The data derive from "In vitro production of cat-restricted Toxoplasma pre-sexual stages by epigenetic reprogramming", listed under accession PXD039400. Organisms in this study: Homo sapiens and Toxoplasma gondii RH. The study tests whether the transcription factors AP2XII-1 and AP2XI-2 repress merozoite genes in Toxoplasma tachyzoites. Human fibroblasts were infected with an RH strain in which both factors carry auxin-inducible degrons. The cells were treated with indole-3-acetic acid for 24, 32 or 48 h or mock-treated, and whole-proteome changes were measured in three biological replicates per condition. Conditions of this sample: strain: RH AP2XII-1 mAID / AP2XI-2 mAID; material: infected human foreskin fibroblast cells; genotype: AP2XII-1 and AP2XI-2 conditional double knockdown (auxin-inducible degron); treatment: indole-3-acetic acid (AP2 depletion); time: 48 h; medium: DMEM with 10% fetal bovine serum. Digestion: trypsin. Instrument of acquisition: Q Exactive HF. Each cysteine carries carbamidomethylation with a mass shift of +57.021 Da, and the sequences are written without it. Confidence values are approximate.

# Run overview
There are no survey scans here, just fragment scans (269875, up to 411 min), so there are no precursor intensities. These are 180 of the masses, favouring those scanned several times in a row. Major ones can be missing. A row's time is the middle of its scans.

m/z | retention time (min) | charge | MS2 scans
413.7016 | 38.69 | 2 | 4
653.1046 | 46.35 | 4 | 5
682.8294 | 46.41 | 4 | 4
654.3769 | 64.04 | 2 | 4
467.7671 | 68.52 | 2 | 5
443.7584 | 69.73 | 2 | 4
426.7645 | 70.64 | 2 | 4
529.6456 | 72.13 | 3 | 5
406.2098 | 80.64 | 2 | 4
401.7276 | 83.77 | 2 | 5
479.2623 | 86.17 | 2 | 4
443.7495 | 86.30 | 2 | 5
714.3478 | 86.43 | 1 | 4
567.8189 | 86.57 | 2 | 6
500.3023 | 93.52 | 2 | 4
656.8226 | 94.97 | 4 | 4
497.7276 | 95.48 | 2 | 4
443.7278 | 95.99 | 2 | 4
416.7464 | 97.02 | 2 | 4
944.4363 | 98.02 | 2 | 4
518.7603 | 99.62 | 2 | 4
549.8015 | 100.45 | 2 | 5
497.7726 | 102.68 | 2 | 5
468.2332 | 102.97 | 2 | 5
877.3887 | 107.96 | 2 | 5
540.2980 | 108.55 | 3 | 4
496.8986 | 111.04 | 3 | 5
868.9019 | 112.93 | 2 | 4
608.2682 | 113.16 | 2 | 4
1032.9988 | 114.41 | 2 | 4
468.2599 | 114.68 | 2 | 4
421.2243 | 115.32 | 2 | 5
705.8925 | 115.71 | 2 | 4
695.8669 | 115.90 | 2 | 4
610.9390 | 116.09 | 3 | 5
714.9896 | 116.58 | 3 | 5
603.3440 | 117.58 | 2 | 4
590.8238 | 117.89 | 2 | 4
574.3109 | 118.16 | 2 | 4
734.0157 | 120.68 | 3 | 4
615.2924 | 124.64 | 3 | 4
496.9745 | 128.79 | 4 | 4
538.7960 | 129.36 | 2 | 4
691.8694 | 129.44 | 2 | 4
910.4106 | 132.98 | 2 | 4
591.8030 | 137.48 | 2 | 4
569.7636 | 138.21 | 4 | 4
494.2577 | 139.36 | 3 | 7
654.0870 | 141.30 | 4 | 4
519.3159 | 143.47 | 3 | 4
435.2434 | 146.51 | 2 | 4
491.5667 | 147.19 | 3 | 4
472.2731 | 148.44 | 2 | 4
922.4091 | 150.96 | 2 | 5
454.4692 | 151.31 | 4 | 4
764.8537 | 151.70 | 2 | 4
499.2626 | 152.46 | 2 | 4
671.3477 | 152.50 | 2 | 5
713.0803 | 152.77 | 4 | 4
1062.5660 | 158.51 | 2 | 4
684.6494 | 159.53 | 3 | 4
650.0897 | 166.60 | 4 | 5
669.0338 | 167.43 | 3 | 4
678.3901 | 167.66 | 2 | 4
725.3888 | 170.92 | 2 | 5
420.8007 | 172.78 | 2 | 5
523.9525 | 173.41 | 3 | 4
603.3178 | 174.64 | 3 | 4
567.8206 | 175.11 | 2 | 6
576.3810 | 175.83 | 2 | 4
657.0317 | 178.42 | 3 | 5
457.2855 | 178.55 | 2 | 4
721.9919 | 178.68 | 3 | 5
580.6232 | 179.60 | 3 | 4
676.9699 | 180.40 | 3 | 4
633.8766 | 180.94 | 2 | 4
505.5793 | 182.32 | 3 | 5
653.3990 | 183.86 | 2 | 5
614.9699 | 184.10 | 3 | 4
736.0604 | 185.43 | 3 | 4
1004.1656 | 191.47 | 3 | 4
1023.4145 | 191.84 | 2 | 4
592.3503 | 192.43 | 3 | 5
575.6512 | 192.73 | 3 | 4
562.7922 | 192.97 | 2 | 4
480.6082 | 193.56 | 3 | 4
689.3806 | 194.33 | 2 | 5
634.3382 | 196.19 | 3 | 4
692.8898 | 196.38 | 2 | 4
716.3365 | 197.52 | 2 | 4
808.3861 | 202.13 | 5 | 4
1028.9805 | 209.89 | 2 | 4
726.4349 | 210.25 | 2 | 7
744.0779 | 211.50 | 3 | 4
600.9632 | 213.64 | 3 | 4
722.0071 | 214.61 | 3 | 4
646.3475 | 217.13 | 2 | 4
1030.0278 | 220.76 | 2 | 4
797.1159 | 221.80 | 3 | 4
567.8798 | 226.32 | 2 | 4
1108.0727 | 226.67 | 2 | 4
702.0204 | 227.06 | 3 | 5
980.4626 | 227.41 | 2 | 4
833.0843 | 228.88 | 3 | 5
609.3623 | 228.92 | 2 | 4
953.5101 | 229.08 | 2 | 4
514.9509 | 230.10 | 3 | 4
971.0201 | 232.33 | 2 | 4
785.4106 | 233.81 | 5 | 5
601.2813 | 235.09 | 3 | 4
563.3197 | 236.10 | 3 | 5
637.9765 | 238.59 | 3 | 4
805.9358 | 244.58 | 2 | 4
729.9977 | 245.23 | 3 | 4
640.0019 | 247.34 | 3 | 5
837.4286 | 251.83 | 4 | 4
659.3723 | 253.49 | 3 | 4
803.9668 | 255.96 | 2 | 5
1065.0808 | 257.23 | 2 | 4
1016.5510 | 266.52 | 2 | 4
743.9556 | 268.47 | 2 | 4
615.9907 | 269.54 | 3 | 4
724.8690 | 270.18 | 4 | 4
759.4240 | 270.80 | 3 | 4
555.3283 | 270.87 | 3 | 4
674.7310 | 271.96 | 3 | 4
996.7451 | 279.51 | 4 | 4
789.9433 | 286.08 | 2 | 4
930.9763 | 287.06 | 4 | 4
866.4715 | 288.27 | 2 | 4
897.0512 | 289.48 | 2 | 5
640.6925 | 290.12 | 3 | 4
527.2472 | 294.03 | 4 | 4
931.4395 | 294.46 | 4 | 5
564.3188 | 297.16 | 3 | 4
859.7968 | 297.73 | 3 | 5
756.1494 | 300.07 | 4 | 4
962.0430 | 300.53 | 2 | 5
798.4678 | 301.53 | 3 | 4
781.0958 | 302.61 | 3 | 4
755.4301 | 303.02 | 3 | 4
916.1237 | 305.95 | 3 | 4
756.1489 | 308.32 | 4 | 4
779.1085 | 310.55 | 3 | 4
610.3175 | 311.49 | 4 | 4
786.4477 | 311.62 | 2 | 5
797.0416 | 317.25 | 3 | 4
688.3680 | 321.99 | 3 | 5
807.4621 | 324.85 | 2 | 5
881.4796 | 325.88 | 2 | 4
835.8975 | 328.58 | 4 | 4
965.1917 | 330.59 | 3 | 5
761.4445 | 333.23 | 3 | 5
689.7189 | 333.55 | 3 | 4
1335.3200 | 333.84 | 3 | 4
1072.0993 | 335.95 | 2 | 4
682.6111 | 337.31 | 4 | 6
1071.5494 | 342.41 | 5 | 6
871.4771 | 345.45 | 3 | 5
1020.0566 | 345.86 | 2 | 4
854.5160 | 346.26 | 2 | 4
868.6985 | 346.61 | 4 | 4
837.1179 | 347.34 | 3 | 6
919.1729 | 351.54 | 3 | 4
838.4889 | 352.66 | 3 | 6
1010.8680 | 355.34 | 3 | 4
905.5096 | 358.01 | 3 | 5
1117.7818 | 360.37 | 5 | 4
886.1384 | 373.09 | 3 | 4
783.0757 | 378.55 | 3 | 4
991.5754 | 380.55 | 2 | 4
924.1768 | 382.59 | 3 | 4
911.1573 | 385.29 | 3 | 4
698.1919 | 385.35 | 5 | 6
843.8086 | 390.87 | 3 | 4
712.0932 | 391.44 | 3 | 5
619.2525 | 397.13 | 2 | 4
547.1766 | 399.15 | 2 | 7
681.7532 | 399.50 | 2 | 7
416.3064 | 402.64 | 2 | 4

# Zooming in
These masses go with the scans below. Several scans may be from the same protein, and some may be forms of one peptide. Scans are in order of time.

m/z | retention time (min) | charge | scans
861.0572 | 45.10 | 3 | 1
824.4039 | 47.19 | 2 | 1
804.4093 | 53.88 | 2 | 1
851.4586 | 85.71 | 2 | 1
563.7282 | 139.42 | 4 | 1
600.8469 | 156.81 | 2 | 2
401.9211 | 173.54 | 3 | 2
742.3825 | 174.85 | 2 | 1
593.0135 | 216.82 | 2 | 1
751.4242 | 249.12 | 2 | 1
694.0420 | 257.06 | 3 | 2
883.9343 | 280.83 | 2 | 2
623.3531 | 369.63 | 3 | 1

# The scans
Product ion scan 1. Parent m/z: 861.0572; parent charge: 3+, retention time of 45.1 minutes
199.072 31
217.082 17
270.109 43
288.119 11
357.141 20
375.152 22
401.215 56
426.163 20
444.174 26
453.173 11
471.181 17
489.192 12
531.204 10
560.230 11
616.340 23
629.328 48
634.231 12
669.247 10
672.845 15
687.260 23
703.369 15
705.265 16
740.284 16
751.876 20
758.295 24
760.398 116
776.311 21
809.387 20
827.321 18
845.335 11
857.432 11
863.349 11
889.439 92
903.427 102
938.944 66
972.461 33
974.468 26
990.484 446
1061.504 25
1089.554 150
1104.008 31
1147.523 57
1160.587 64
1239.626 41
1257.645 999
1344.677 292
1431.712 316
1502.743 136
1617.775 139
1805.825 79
Assignment: DTASSGDAASTDASSPAVTEGSSKPER
Assignment confidence: very high
Peak identities:
* 401.215 = y3+
* 616.340 = y5+
* 703.369 = y6+
* 760.398 = y7+
* 889.439 = y8+
* 990.484 = y9+
* 1089.554 = y10+
* 1160.587 = y11+
* 1257.645 = y12+
* 629.328 = y12++
* 1344.677 = y13+
* 672.845 = y13++
* 1431.712 = y14+
* 1502.743 = y15+
* 751.876 = y15++
* 1617.775 = y16+
* 809.387 = y16++
* 903.427 = y18++
* 938.944 = y19++
* 974.468 = y20++
* 1104.008 = y23++
* 1147.523 = y24++
* 217.082 = b2+
* 288.119 = b3+
* 375.152 = b4+
* 634.231 = b7+
* 705.265 = b8+
* 776.311 = b9+
* 863.349 = b10+
* 1239.626 = y12-H2O+
* 199.072 = b2-H2O+
* 270.109 = b3-H2O+
* 357.141 = b4-H2O+
* 444.174 = b5-H2O+
* 687.260 = b8-H2O+
* 758.295 = b9-H2O+
* 845.335 = b10-H2O+

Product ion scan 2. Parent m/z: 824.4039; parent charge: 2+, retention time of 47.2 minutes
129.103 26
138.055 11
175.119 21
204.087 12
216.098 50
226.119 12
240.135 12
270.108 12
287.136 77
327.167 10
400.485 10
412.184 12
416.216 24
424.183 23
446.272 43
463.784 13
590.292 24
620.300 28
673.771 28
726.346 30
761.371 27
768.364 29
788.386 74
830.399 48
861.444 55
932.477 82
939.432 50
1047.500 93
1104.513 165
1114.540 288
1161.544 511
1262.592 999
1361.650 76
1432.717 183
Assignment: SQAVTGGDATQADAVTR
Assignment confidence: very high
Peak identities:
* 175.119 = y1+
* 446.272 = y4+
* 861.444 = y8+
* 932.477 = y9+
* 1047.500 = y10+
* 1104.513 = y11+
* 1161.544 = y12+
* 1262.592 = y13+
* 1361.650 = y14+
* 1432.717 = y15+
* 216.098 = b2+
* 287.136 = b3+
* 270.108 = b3-NH3+

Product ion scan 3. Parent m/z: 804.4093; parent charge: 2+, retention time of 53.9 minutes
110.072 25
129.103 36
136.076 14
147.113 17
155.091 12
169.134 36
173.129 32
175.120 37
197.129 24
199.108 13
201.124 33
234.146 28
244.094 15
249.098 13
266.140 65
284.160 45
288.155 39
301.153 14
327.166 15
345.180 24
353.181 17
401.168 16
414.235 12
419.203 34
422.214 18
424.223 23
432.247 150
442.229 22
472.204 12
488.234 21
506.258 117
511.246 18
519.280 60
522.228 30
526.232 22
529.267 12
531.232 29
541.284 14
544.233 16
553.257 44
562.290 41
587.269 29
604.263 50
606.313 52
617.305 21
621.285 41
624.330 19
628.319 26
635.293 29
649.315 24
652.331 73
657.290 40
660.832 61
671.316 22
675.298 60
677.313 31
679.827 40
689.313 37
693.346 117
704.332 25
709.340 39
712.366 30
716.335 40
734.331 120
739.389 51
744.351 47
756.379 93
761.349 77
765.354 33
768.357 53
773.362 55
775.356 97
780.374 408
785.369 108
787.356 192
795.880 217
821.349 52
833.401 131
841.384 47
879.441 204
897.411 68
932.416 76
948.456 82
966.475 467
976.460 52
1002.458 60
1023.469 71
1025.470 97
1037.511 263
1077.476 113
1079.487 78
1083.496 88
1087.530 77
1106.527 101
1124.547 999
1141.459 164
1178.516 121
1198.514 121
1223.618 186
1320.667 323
Assignment: SLSPVSASVSSSSPTSK
Assignment confidence: very high
Peak identities:
* 147.113 = y1+
* 234.146 = y2+
* 432.247 = y4+
* 519.280 = y5+
* 606.313 = y6+
* 693.346 = y7+
* 780.374 = y8+
* 879.441 = y9+
* 966.475 = y10+
* 1037.511 = y11+
* 1124.547 = y12+
* 1223.618 = y13+
* 1320.667 = y14+
* 660.832 = y14++
* 201.124 = b2+
* 288.155 = b3+
* 129.103 = y1-H2O+
* 414.235 = y4-H2O+
* 948.456 = y10-H2O+
* 1106.527 = y12-H2O+
* 652.331 = y14-NH3++
* 624.330 = b7-H2O+
* 173.129 = a2+
* 169.134 = internal PV-CO
* 197.129 = internal PV
* 199.108 = internal PT
* 284.160 = internal SPV
* 345.180 = internal VSAS
* 442.229 = internal PVSAS

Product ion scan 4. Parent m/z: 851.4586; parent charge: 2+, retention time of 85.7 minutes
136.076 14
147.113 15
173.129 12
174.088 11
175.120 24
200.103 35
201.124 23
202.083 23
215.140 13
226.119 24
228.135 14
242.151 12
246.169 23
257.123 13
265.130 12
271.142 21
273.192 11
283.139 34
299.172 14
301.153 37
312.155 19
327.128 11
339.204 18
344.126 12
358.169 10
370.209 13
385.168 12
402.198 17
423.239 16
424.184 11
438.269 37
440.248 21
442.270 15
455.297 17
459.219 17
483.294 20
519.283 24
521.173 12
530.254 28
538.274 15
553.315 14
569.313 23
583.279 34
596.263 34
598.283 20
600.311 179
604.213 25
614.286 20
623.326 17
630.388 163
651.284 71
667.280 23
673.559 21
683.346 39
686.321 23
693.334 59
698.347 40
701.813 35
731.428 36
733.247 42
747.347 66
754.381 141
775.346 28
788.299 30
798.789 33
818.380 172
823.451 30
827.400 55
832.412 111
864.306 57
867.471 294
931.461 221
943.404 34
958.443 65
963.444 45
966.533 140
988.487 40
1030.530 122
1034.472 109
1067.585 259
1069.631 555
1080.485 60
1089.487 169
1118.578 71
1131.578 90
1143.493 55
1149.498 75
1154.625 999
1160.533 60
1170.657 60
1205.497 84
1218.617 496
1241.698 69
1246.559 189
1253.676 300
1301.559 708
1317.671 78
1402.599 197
Assignment: LAAQVSTVLAM[Oxidation]PAGEAR selected as M+1
Assignment confidence: very high
Peak identities:
* 175.120 = y1+
* 600.311 = y6+
* 747.347 = y7+
* 818.380 = y8+
* 931.461 = y9+
* 1030.530 = y10+
* 1131.578 = y11+
* 1218.617 = y12+
* 1317.671 = y13+
* 483.294 = b5+
* 358.169 = y3-NH3+
* 583.279 = y6-NH3+
* 683.346 = y7-CH4SO+
* 754.381 = y8-CH4SO+
* 867.471 = y9-CH4SO+
* 966.533 = y10-CH4SO+
* 1067.585 = y11-CH4SO+
* 1253.676 = y13-CH4SO+
* 455.297 = a5+

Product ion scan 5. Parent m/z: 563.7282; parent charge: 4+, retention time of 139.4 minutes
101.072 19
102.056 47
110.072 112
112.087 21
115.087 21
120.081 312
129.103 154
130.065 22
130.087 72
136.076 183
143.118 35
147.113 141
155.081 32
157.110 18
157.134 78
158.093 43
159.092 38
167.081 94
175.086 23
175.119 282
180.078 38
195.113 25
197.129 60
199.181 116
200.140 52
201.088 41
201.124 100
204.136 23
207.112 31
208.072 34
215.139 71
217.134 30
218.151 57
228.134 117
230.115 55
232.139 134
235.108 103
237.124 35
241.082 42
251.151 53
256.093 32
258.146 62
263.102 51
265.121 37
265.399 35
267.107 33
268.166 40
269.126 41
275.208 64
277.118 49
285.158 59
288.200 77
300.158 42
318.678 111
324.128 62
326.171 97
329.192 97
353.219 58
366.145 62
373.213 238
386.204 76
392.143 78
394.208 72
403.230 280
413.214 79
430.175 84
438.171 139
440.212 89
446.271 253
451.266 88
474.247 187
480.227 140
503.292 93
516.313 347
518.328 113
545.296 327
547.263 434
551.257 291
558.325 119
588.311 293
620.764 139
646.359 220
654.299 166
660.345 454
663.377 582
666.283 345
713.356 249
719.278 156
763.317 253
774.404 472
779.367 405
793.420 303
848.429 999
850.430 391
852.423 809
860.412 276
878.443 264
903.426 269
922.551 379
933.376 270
Assignment: unassigned

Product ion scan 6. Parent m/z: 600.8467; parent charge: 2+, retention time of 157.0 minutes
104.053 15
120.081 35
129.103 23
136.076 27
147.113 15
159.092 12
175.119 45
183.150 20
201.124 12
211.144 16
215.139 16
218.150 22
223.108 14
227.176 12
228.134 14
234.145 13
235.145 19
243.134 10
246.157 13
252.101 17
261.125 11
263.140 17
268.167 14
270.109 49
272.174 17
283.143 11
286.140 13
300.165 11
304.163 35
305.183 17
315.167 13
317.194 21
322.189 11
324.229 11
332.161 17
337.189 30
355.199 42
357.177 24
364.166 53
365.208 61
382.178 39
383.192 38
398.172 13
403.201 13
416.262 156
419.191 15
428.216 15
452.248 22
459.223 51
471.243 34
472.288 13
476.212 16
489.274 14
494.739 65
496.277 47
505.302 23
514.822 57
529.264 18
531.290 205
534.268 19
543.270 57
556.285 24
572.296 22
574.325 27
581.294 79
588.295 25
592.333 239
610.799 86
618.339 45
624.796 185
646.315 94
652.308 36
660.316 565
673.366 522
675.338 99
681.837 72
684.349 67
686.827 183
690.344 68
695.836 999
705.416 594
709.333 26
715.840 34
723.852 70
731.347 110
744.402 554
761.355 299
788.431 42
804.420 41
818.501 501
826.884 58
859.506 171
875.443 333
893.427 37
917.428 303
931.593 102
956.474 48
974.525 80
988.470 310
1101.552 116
Assignment: DGPLLLSSLASK
Assignment confidence: very high
Peak identities:
* 147.113 = y1+
* 234.145 = y2+
* 305.183 = y3+
* 505.302 = y5+
* 592.333 = y6+
* 705.416 = y7+
* 818.501 = y8+
* 931.593 = y9+
* 514.822 = y10++
* 270.109 = b3+
* 383.192 = b4+
* 496.277 = b5+
* 129.103 = y1-H2O+
* 574.325 = y6-H2O+
* 252.101 = b3-H2O+
* 355.199 = a4+

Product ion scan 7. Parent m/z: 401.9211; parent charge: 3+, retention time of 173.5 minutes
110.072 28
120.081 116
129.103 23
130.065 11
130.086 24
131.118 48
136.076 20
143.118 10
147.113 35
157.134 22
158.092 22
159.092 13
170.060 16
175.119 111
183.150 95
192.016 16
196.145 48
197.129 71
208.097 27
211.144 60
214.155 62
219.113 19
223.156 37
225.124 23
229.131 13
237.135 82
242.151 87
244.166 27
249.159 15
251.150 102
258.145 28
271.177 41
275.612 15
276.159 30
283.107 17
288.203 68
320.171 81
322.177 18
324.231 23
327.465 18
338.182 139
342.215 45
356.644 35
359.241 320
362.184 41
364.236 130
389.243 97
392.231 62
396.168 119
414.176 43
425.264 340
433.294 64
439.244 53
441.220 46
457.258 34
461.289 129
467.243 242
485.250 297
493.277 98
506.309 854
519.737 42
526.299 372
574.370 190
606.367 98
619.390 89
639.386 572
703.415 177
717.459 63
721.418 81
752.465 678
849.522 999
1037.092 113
Assignment: LQLPLIHLEK
Assignment confidence: very high
Peak identities:
* 147.113 = y1+
* 276.159 = y2+
* 389.243 = y3+
* 526.299 = y4+
* 639.386 = y5+
* 752.465 = y6+
* 849.522 = y7+
* 425.264 = y7++
* 242.151 = b2+
* 129.103 = y1-H2O+
* 130.086 = y1-NH3+
* 258.145 = y2-H2O+
* 225.124 = b2-NH3+
* 214.155 = a2+
* 183.150 = internal LP-CO
* 211.144 = internal LP
* 223.156 = internal IH-CO
* 251.150 = internal IH
* 324.231 = internal LPL
* 364.236 = internal LIH
* 461.289 = internal PLIH
* 493.277 = internal IHLE
* 574.370 = internal PLIHL
* 703.415 = internal PLIHLE
* 110.072 = imm H

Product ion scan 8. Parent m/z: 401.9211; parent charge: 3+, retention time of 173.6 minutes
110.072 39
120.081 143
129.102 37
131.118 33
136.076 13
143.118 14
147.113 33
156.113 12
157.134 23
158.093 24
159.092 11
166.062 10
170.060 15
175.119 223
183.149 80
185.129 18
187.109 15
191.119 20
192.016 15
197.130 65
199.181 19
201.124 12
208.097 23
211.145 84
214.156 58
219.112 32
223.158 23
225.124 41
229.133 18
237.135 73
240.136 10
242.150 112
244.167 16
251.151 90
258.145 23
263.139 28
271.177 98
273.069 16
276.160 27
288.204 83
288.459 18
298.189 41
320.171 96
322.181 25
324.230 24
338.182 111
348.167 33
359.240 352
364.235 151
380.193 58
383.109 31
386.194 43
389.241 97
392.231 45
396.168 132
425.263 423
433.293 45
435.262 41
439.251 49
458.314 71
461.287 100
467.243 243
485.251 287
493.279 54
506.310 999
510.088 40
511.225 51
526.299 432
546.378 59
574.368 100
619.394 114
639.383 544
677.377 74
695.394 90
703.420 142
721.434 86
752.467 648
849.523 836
The same precursor as scan 7 and at about the same time. Shared peaks include that scan's y1+, y2+, y3+, y4+, y5+, y6+, y7+ and y7++.
Assignment: LQLPLIHLEK
Assignment confidence: very high
Peak identities:
* 147.113 = y1+
* 276.160 = y2+
* 389.241 = y3+
* 526.299 = y4+
* 639.383 = y5+
* 752.467 = y6+
* 849.523 = y7+
* 425.263 = y7++
* 242.150 = b2+
* 129.102 = y1-H2O+
* 258.145 = y2-H2O+
* 225.124 = b2-NH3+
* 435.262 = b4-NH3+
* 214.156 = a2+
* 324.230 = internal LPL
* 364.235 = internal LIH
* 380.193 = internal HLE
* 461.287 = internal PLIH
* 493.279 = internal IHLE
* 574.368 = internal PLIHL
* 703.420 = internal PLIHLE
* 110.072 = imm H

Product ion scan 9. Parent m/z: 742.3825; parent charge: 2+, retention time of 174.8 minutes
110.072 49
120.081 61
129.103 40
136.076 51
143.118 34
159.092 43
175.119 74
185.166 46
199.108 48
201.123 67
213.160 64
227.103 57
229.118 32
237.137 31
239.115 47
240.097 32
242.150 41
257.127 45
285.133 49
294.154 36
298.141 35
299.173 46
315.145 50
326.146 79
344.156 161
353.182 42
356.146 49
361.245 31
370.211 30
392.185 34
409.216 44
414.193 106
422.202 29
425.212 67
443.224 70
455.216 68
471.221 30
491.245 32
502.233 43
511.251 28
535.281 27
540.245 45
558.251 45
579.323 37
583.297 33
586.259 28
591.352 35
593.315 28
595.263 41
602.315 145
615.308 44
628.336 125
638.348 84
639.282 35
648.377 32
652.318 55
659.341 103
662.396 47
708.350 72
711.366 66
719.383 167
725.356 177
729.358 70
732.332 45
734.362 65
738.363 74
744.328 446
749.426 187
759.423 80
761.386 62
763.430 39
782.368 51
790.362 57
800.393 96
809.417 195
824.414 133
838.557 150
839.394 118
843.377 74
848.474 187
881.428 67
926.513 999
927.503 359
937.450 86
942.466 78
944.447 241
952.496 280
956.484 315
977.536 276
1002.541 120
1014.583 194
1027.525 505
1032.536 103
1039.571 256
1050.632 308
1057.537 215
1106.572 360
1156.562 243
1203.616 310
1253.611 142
Assignment: GLQQLSIWDVHTS
Assignment confidence: very high
Peak identities:
* 344.156 = y3+
* 443.224 = y4+
* 558.251 = y5+
* 744.328 = y6+
* 944.447 = y8+
* 1057.537 = y9+
* 299.173 = b3+
* 926.513 = b8+
* 326.146 = y3-H2O+
* 425.212 = y4-H2O+
* 540.245 = y5-H2O+
* 839.394 = y7-H2O+
* 409.216 = b4-H2O+
* 143.118 = a2+
* 370.211 = internal LQQ
* 502.233 = internal SIWD
* 110.072 = imm H
* 159.092 = imm W

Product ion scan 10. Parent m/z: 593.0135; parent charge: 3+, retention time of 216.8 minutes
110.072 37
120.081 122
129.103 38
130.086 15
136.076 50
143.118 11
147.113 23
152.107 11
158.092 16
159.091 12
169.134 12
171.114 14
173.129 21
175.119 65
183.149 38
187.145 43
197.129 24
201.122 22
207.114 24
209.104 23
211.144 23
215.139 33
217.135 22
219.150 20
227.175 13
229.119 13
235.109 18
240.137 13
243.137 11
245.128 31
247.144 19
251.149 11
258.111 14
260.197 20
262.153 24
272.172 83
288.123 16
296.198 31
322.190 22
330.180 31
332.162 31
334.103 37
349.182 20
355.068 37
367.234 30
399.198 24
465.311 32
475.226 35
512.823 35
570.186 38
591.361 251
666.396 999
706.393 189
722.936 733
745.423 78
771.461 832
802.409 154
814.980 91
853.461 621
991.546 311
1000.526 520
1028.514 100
Assignment: FSPIALRPSLVFVSSR selected as M+1
Assignment confidence: very high
Peak identities:
* 175.119 = y1+
* 262.153 = y2+
* 349.182 = y3+
* 991.546 = y9+
* 666.396 = y12++
* 722.936 = y13++
* 771.461 = y14++
* 814.980 = y15++
* 235.109 = b2+
* 332.162 = b3+
* 591.361 = b11++
* 158.092 = y1-NH3+
* 245.128 = y2-NH3+
* 207.114 = a2+
* 173.129 = internal SL-CO
* 183.149 = internal PI-CO
* 201.122 = internal SL
* 211.144 = internal PI
* 219.150 = internal VF-CO
* 247.144 = internal VF
* 120.081 = imm F

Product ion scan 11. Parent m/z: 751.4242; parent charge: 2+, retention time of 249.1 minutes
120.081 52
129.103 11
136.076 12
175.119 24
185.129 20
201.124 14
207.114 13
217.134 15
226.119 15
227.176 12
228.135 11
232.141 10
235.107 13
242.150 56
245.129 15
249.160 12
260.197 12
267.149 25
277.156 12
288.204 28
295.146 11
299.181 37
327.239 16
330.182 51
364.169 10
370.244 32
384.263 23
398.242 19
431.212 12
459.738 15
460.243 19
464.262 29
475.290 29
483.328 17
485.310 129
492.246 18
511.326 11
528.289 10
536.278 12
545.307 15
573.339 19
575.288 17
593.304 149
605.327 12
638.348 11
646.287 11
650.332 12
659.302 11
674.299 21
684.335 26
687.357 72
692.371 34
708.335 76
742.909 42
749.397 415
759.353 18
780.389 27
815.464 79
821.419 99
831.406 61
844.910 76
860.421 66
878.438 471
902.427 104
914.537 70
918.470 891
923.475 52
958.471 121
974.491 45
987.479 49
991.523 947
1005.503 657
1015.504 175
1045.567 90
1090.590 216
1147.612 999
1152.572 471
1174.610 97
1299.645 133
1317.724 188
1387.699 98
Assignment: LAGLGVLEGFQELR
Assignment confidence: very high
Peak identities:
* 175.119 = y1+
* 288.204 = y2+
* 545.307 = y4+
* 692.371 = y5+
* 749.397 = y6+
* 878.438 = y7+
* 991.523 = y8+
* 1090.590 = y9+
* 1147.612 = y10+
* 1317.724 = y12+
* 185.129 = b2+
* 242.150 = b3+
* 511.326 = b6+
* 860.421 = y7-H2O+
* 431.212 = y7-NH3++
* 974.491 = y8-NH3+
* 483.328 = a6+
* 742.909 = precursor-NH3++
* 228.135 = internal GLG
* 120.081 = imm F
Likely co-fragmented peptide: LSFFSPLDEAAFR, 2+, precursor 750.38. Ions: b2+ 201.124, y4+ 464.262, y5+ 593.304, y6+ 708.335, y7+ 821.419, y8+ 918.470, y9+ 1005.503, y10+ 1152.572, y11+ 1299.645

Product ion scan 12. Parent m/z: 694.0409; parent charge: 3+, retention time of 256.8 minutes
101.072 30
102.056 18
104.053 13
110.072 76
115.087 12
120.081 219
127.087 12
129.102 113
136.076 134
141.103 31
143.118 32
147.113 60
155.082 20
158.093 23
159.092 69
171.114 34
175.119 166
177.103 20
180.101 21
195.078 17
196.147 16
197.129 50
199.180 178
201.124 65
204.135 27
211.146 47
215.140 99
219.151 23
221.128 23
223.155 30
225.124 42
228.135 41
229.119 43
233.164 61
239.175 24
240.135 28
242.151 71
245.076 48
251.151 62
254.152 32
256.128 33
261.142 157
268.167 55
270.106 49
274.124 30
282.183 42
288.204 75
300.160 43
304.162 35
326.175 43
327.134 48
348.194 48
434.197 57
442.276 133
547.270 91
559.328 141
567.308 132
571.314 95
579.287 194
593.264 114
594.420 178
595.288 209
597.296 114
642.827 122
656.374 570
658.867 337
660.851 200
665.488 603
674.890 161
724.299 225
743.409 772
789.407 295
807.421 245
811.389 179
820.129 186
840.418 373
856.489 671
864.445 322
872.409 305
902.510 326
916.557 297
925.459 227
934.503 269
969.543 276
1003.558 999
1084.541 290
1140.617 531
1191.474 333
Assignment: LLQLDDELHFLSPPSLSR
Assignment confidence: high
Peak identities:
* 175.119 = y1+
* 656.374 = y6+
* 743.409 = y7+
* 856.489 = y8+
* 1003.558 = y9+
* 1140.617 = y10+
* 158.093 = y1-NH3+
* 660.851 = b11-NH3++
* 199.180 = a2+
* 348.194 = internal FLS
* 101.072 = imm Q
* 102.056 = imm E
* 110.072 = imm H
* 120.081 = imm F

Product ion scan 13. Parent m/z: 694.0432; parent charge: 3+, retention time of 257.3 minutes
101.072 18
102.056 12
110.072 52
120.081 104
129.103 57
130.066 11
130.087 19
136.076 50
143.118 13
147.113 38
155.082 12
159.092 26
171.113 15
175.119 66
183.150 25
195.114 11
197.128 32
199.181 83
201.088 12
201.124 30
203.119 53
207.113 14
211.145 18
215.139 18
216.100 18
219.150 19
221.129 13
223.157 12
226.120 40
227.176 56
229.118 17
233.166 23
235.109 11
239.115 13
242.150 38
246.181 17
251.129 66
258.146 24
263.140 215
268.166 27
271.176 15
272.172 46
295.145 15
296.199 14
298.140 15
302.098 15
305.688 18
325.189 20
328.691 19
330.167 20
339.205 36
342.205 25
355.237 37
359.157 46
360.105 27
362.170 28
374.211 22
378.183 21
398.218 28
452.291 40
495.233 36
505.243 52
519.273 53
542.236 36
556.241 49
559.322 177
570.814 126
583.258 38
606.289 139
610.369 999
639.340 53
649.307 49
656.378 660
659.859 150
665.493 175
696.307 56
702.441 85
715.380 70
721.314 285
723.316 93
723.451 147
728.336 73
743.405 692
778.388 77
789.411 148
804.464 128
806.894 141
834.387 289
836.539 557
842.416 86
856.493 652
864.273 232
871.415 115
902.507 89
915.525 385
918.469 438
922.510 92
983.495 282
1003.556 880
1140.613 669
Same precursor as scan 12. The peaks in common include scan 12's y1+, y6+, y7+, y8+, y9+ and y10+.
Assignment: LLQLDDELHFLSPPSLSR
Assignment confidence: very high
Peak identities:
* 175.119 = y1+
* 559.322 = y5+
* 656.378 = y6+
* 328.691 = y6++
* 743.405 = y7+
* 856.493 = y8+
* 1003.556 = y9+
* 1140.613 = y10+
* 570.814 = y10++
* 806.894 = y14++
* 227.176 = b2+
* 355.237 = b3+
* 639.340 = y6-NH3+
* 918.469 = y16-H2O++
* 199.181 = a2+
* 195.114 = internal PP
* 201.124 = internal LS
* 229.118 = internal LD
* 242.150 = internal LQ
* 360.105 = internal DDE
* 398.218 = internal LHF
* 101.072 = imm Q
* 102.056 = imm E
* 110.072 = imm H
* 120.081 = imm F

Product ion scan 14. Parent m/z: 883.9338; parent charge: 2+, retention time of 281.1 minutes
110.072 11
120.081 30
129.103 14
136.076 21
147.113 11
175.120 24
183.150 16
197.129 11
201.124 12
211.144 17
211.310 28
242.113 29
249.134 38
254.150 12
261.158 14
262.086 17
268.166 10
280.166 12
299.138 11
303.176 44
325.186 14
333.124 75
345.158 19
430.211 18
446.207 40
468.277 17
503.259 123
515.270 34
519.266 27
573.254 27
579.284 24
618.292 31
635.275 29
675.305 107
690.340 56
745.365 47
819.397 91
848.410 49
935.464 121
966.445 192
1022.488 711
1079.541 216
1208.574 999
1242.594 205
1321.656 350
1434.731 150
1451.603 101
Assignment: TCALLWSFLGDAEQR
Assignment confidence: very high
Peak identities:
* 175.120 = y1+
* 303.176 = y2+
* 503.259 = y4+
* 618.292 = y5+
* 675.305 = y6+
* 935.464 = y8+
* 1022.488 = y9+
* 1208.574 = y10+
* 1321.656 = y11+
* 1434.731 = y12+
* 262.086 = b2+
* 333.124 = b3+
* 446.207 = b4+
* 745.365 = b6+
* 261.158 = internal FL
* 345.158 = internal CAL
* 120.081 = imm F

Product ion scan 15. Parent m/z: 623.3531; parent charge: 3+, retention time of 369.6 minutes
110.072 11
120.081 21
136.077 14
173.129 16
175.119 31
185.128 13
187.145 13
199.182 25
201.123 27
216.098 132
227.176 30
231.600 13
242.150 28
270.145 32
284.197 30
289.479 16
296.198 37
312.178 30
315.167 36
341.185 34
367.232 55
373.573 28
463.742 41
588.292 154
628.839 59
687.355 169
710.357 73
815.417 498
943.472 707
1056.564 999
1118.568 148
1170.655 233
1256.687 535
Assignment: TNVALLSILQQVFEHR
Assignment confidence: very high
Peak identities:
* 175.119 = y1+
* 312.178 = y2+
* 588.292 = y4+
* 687.355 = y5+
* 815.417 = y6+
* 943.472 = y7+
* 1056.564 = y8+
* 1256.687 = y10+
* 628.839 = y10++
* 216.098 = b2+
* 315.167 = b3+
* 173.129 = internal LS-CO
* 185.128 = internal AL
* 199.182 = internal LL-CO
* 201.123 = internal LS
* 227.176 = internal LL
* 242.150 = internal LQ
* 284.197 = internal VAL
* 110.072 = imm H
* 120.081 = imm F

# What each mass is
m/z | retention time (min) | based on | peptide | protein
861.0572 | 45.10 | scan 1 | DTASSGDAASTDASSPAVTEGSSKPER | Transmembrane protein (A0A7J6K1Y4)
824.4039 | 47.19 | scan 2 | SQAVTGGDATQADAVTR | Putative activating signal cointegrator 1 complex subunit 3 (A0A7J6JV55)
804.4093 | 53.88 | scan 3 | SLSPVSASVSSSSPTSK | Transmembrane protein (A0A7J6K1Y4)
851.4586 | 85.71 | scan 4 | LAAQVSTVLAM[Oxidation]PAGEAR selected as M+1 | Transmembrane protein (A0A7J6K1Y4)
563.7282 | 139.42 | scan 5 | unassigned | -
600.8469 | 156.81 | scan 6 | DGPLLLSSLASK | Transmembrane protein (A0A7J6K1Y4)
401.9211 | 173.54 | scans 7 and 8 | LQLPLIHLEK | Transmembrane protein (A0A7J6K1Y4)
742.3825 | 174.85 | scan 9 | GLQQLSIWDVHTS | Transmembrane protein (A0A7J6K1Y4)
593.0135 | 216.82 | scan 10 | FSPIALRPSLVFVSSR selected as M+1 | Putative activating signal cointegrator 1 complex subunit 3 (A0A7J6JV55)
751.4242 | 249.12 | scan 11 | LAGLGVLEGFQELR | Transmembrane protein (A0A7J6K1Y4)
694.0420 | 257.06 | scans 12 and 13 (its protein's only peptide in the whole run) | LLQLDDELHFLSPPSLSR | Putative tRNA (cytidine(32)/guanosine(34)-2'-O)-methyltransferase (V4ZHJ0) (rests on one peptide)
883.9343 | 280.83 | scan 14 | TCALLWSFLGDAEQR | Transmembrane protein (A0A7J6K1Y4)
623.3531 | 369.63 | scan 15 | TNVALLSILQQVFEHR | Putative activating signal cointegrator 1 complex subunit 3 (A0A7J6JV55)

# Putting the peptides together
- Scans 1, 3, 4, 6, 7, 8, 9, 11 and 14: 8 peptides of Transmembrane protein (TGRH88_043370, A0A7J6K1Y4, Toxoplasma gondii). These scans cover residues 191-204, 412-421, 474-490, 564-575, 590-633, 650-664 and 732-744 of its 744 residues.
- Scans 2, 10 and 15: 3 peptides of Putative activating signal cointegrator 1 complex subunit 3 (TGRH88_063560, A0A7J6JV55, Toxoplasma gondii). These scans cover residues 814-829, 2055-2070 and 2344-2360 of its 2809 residues.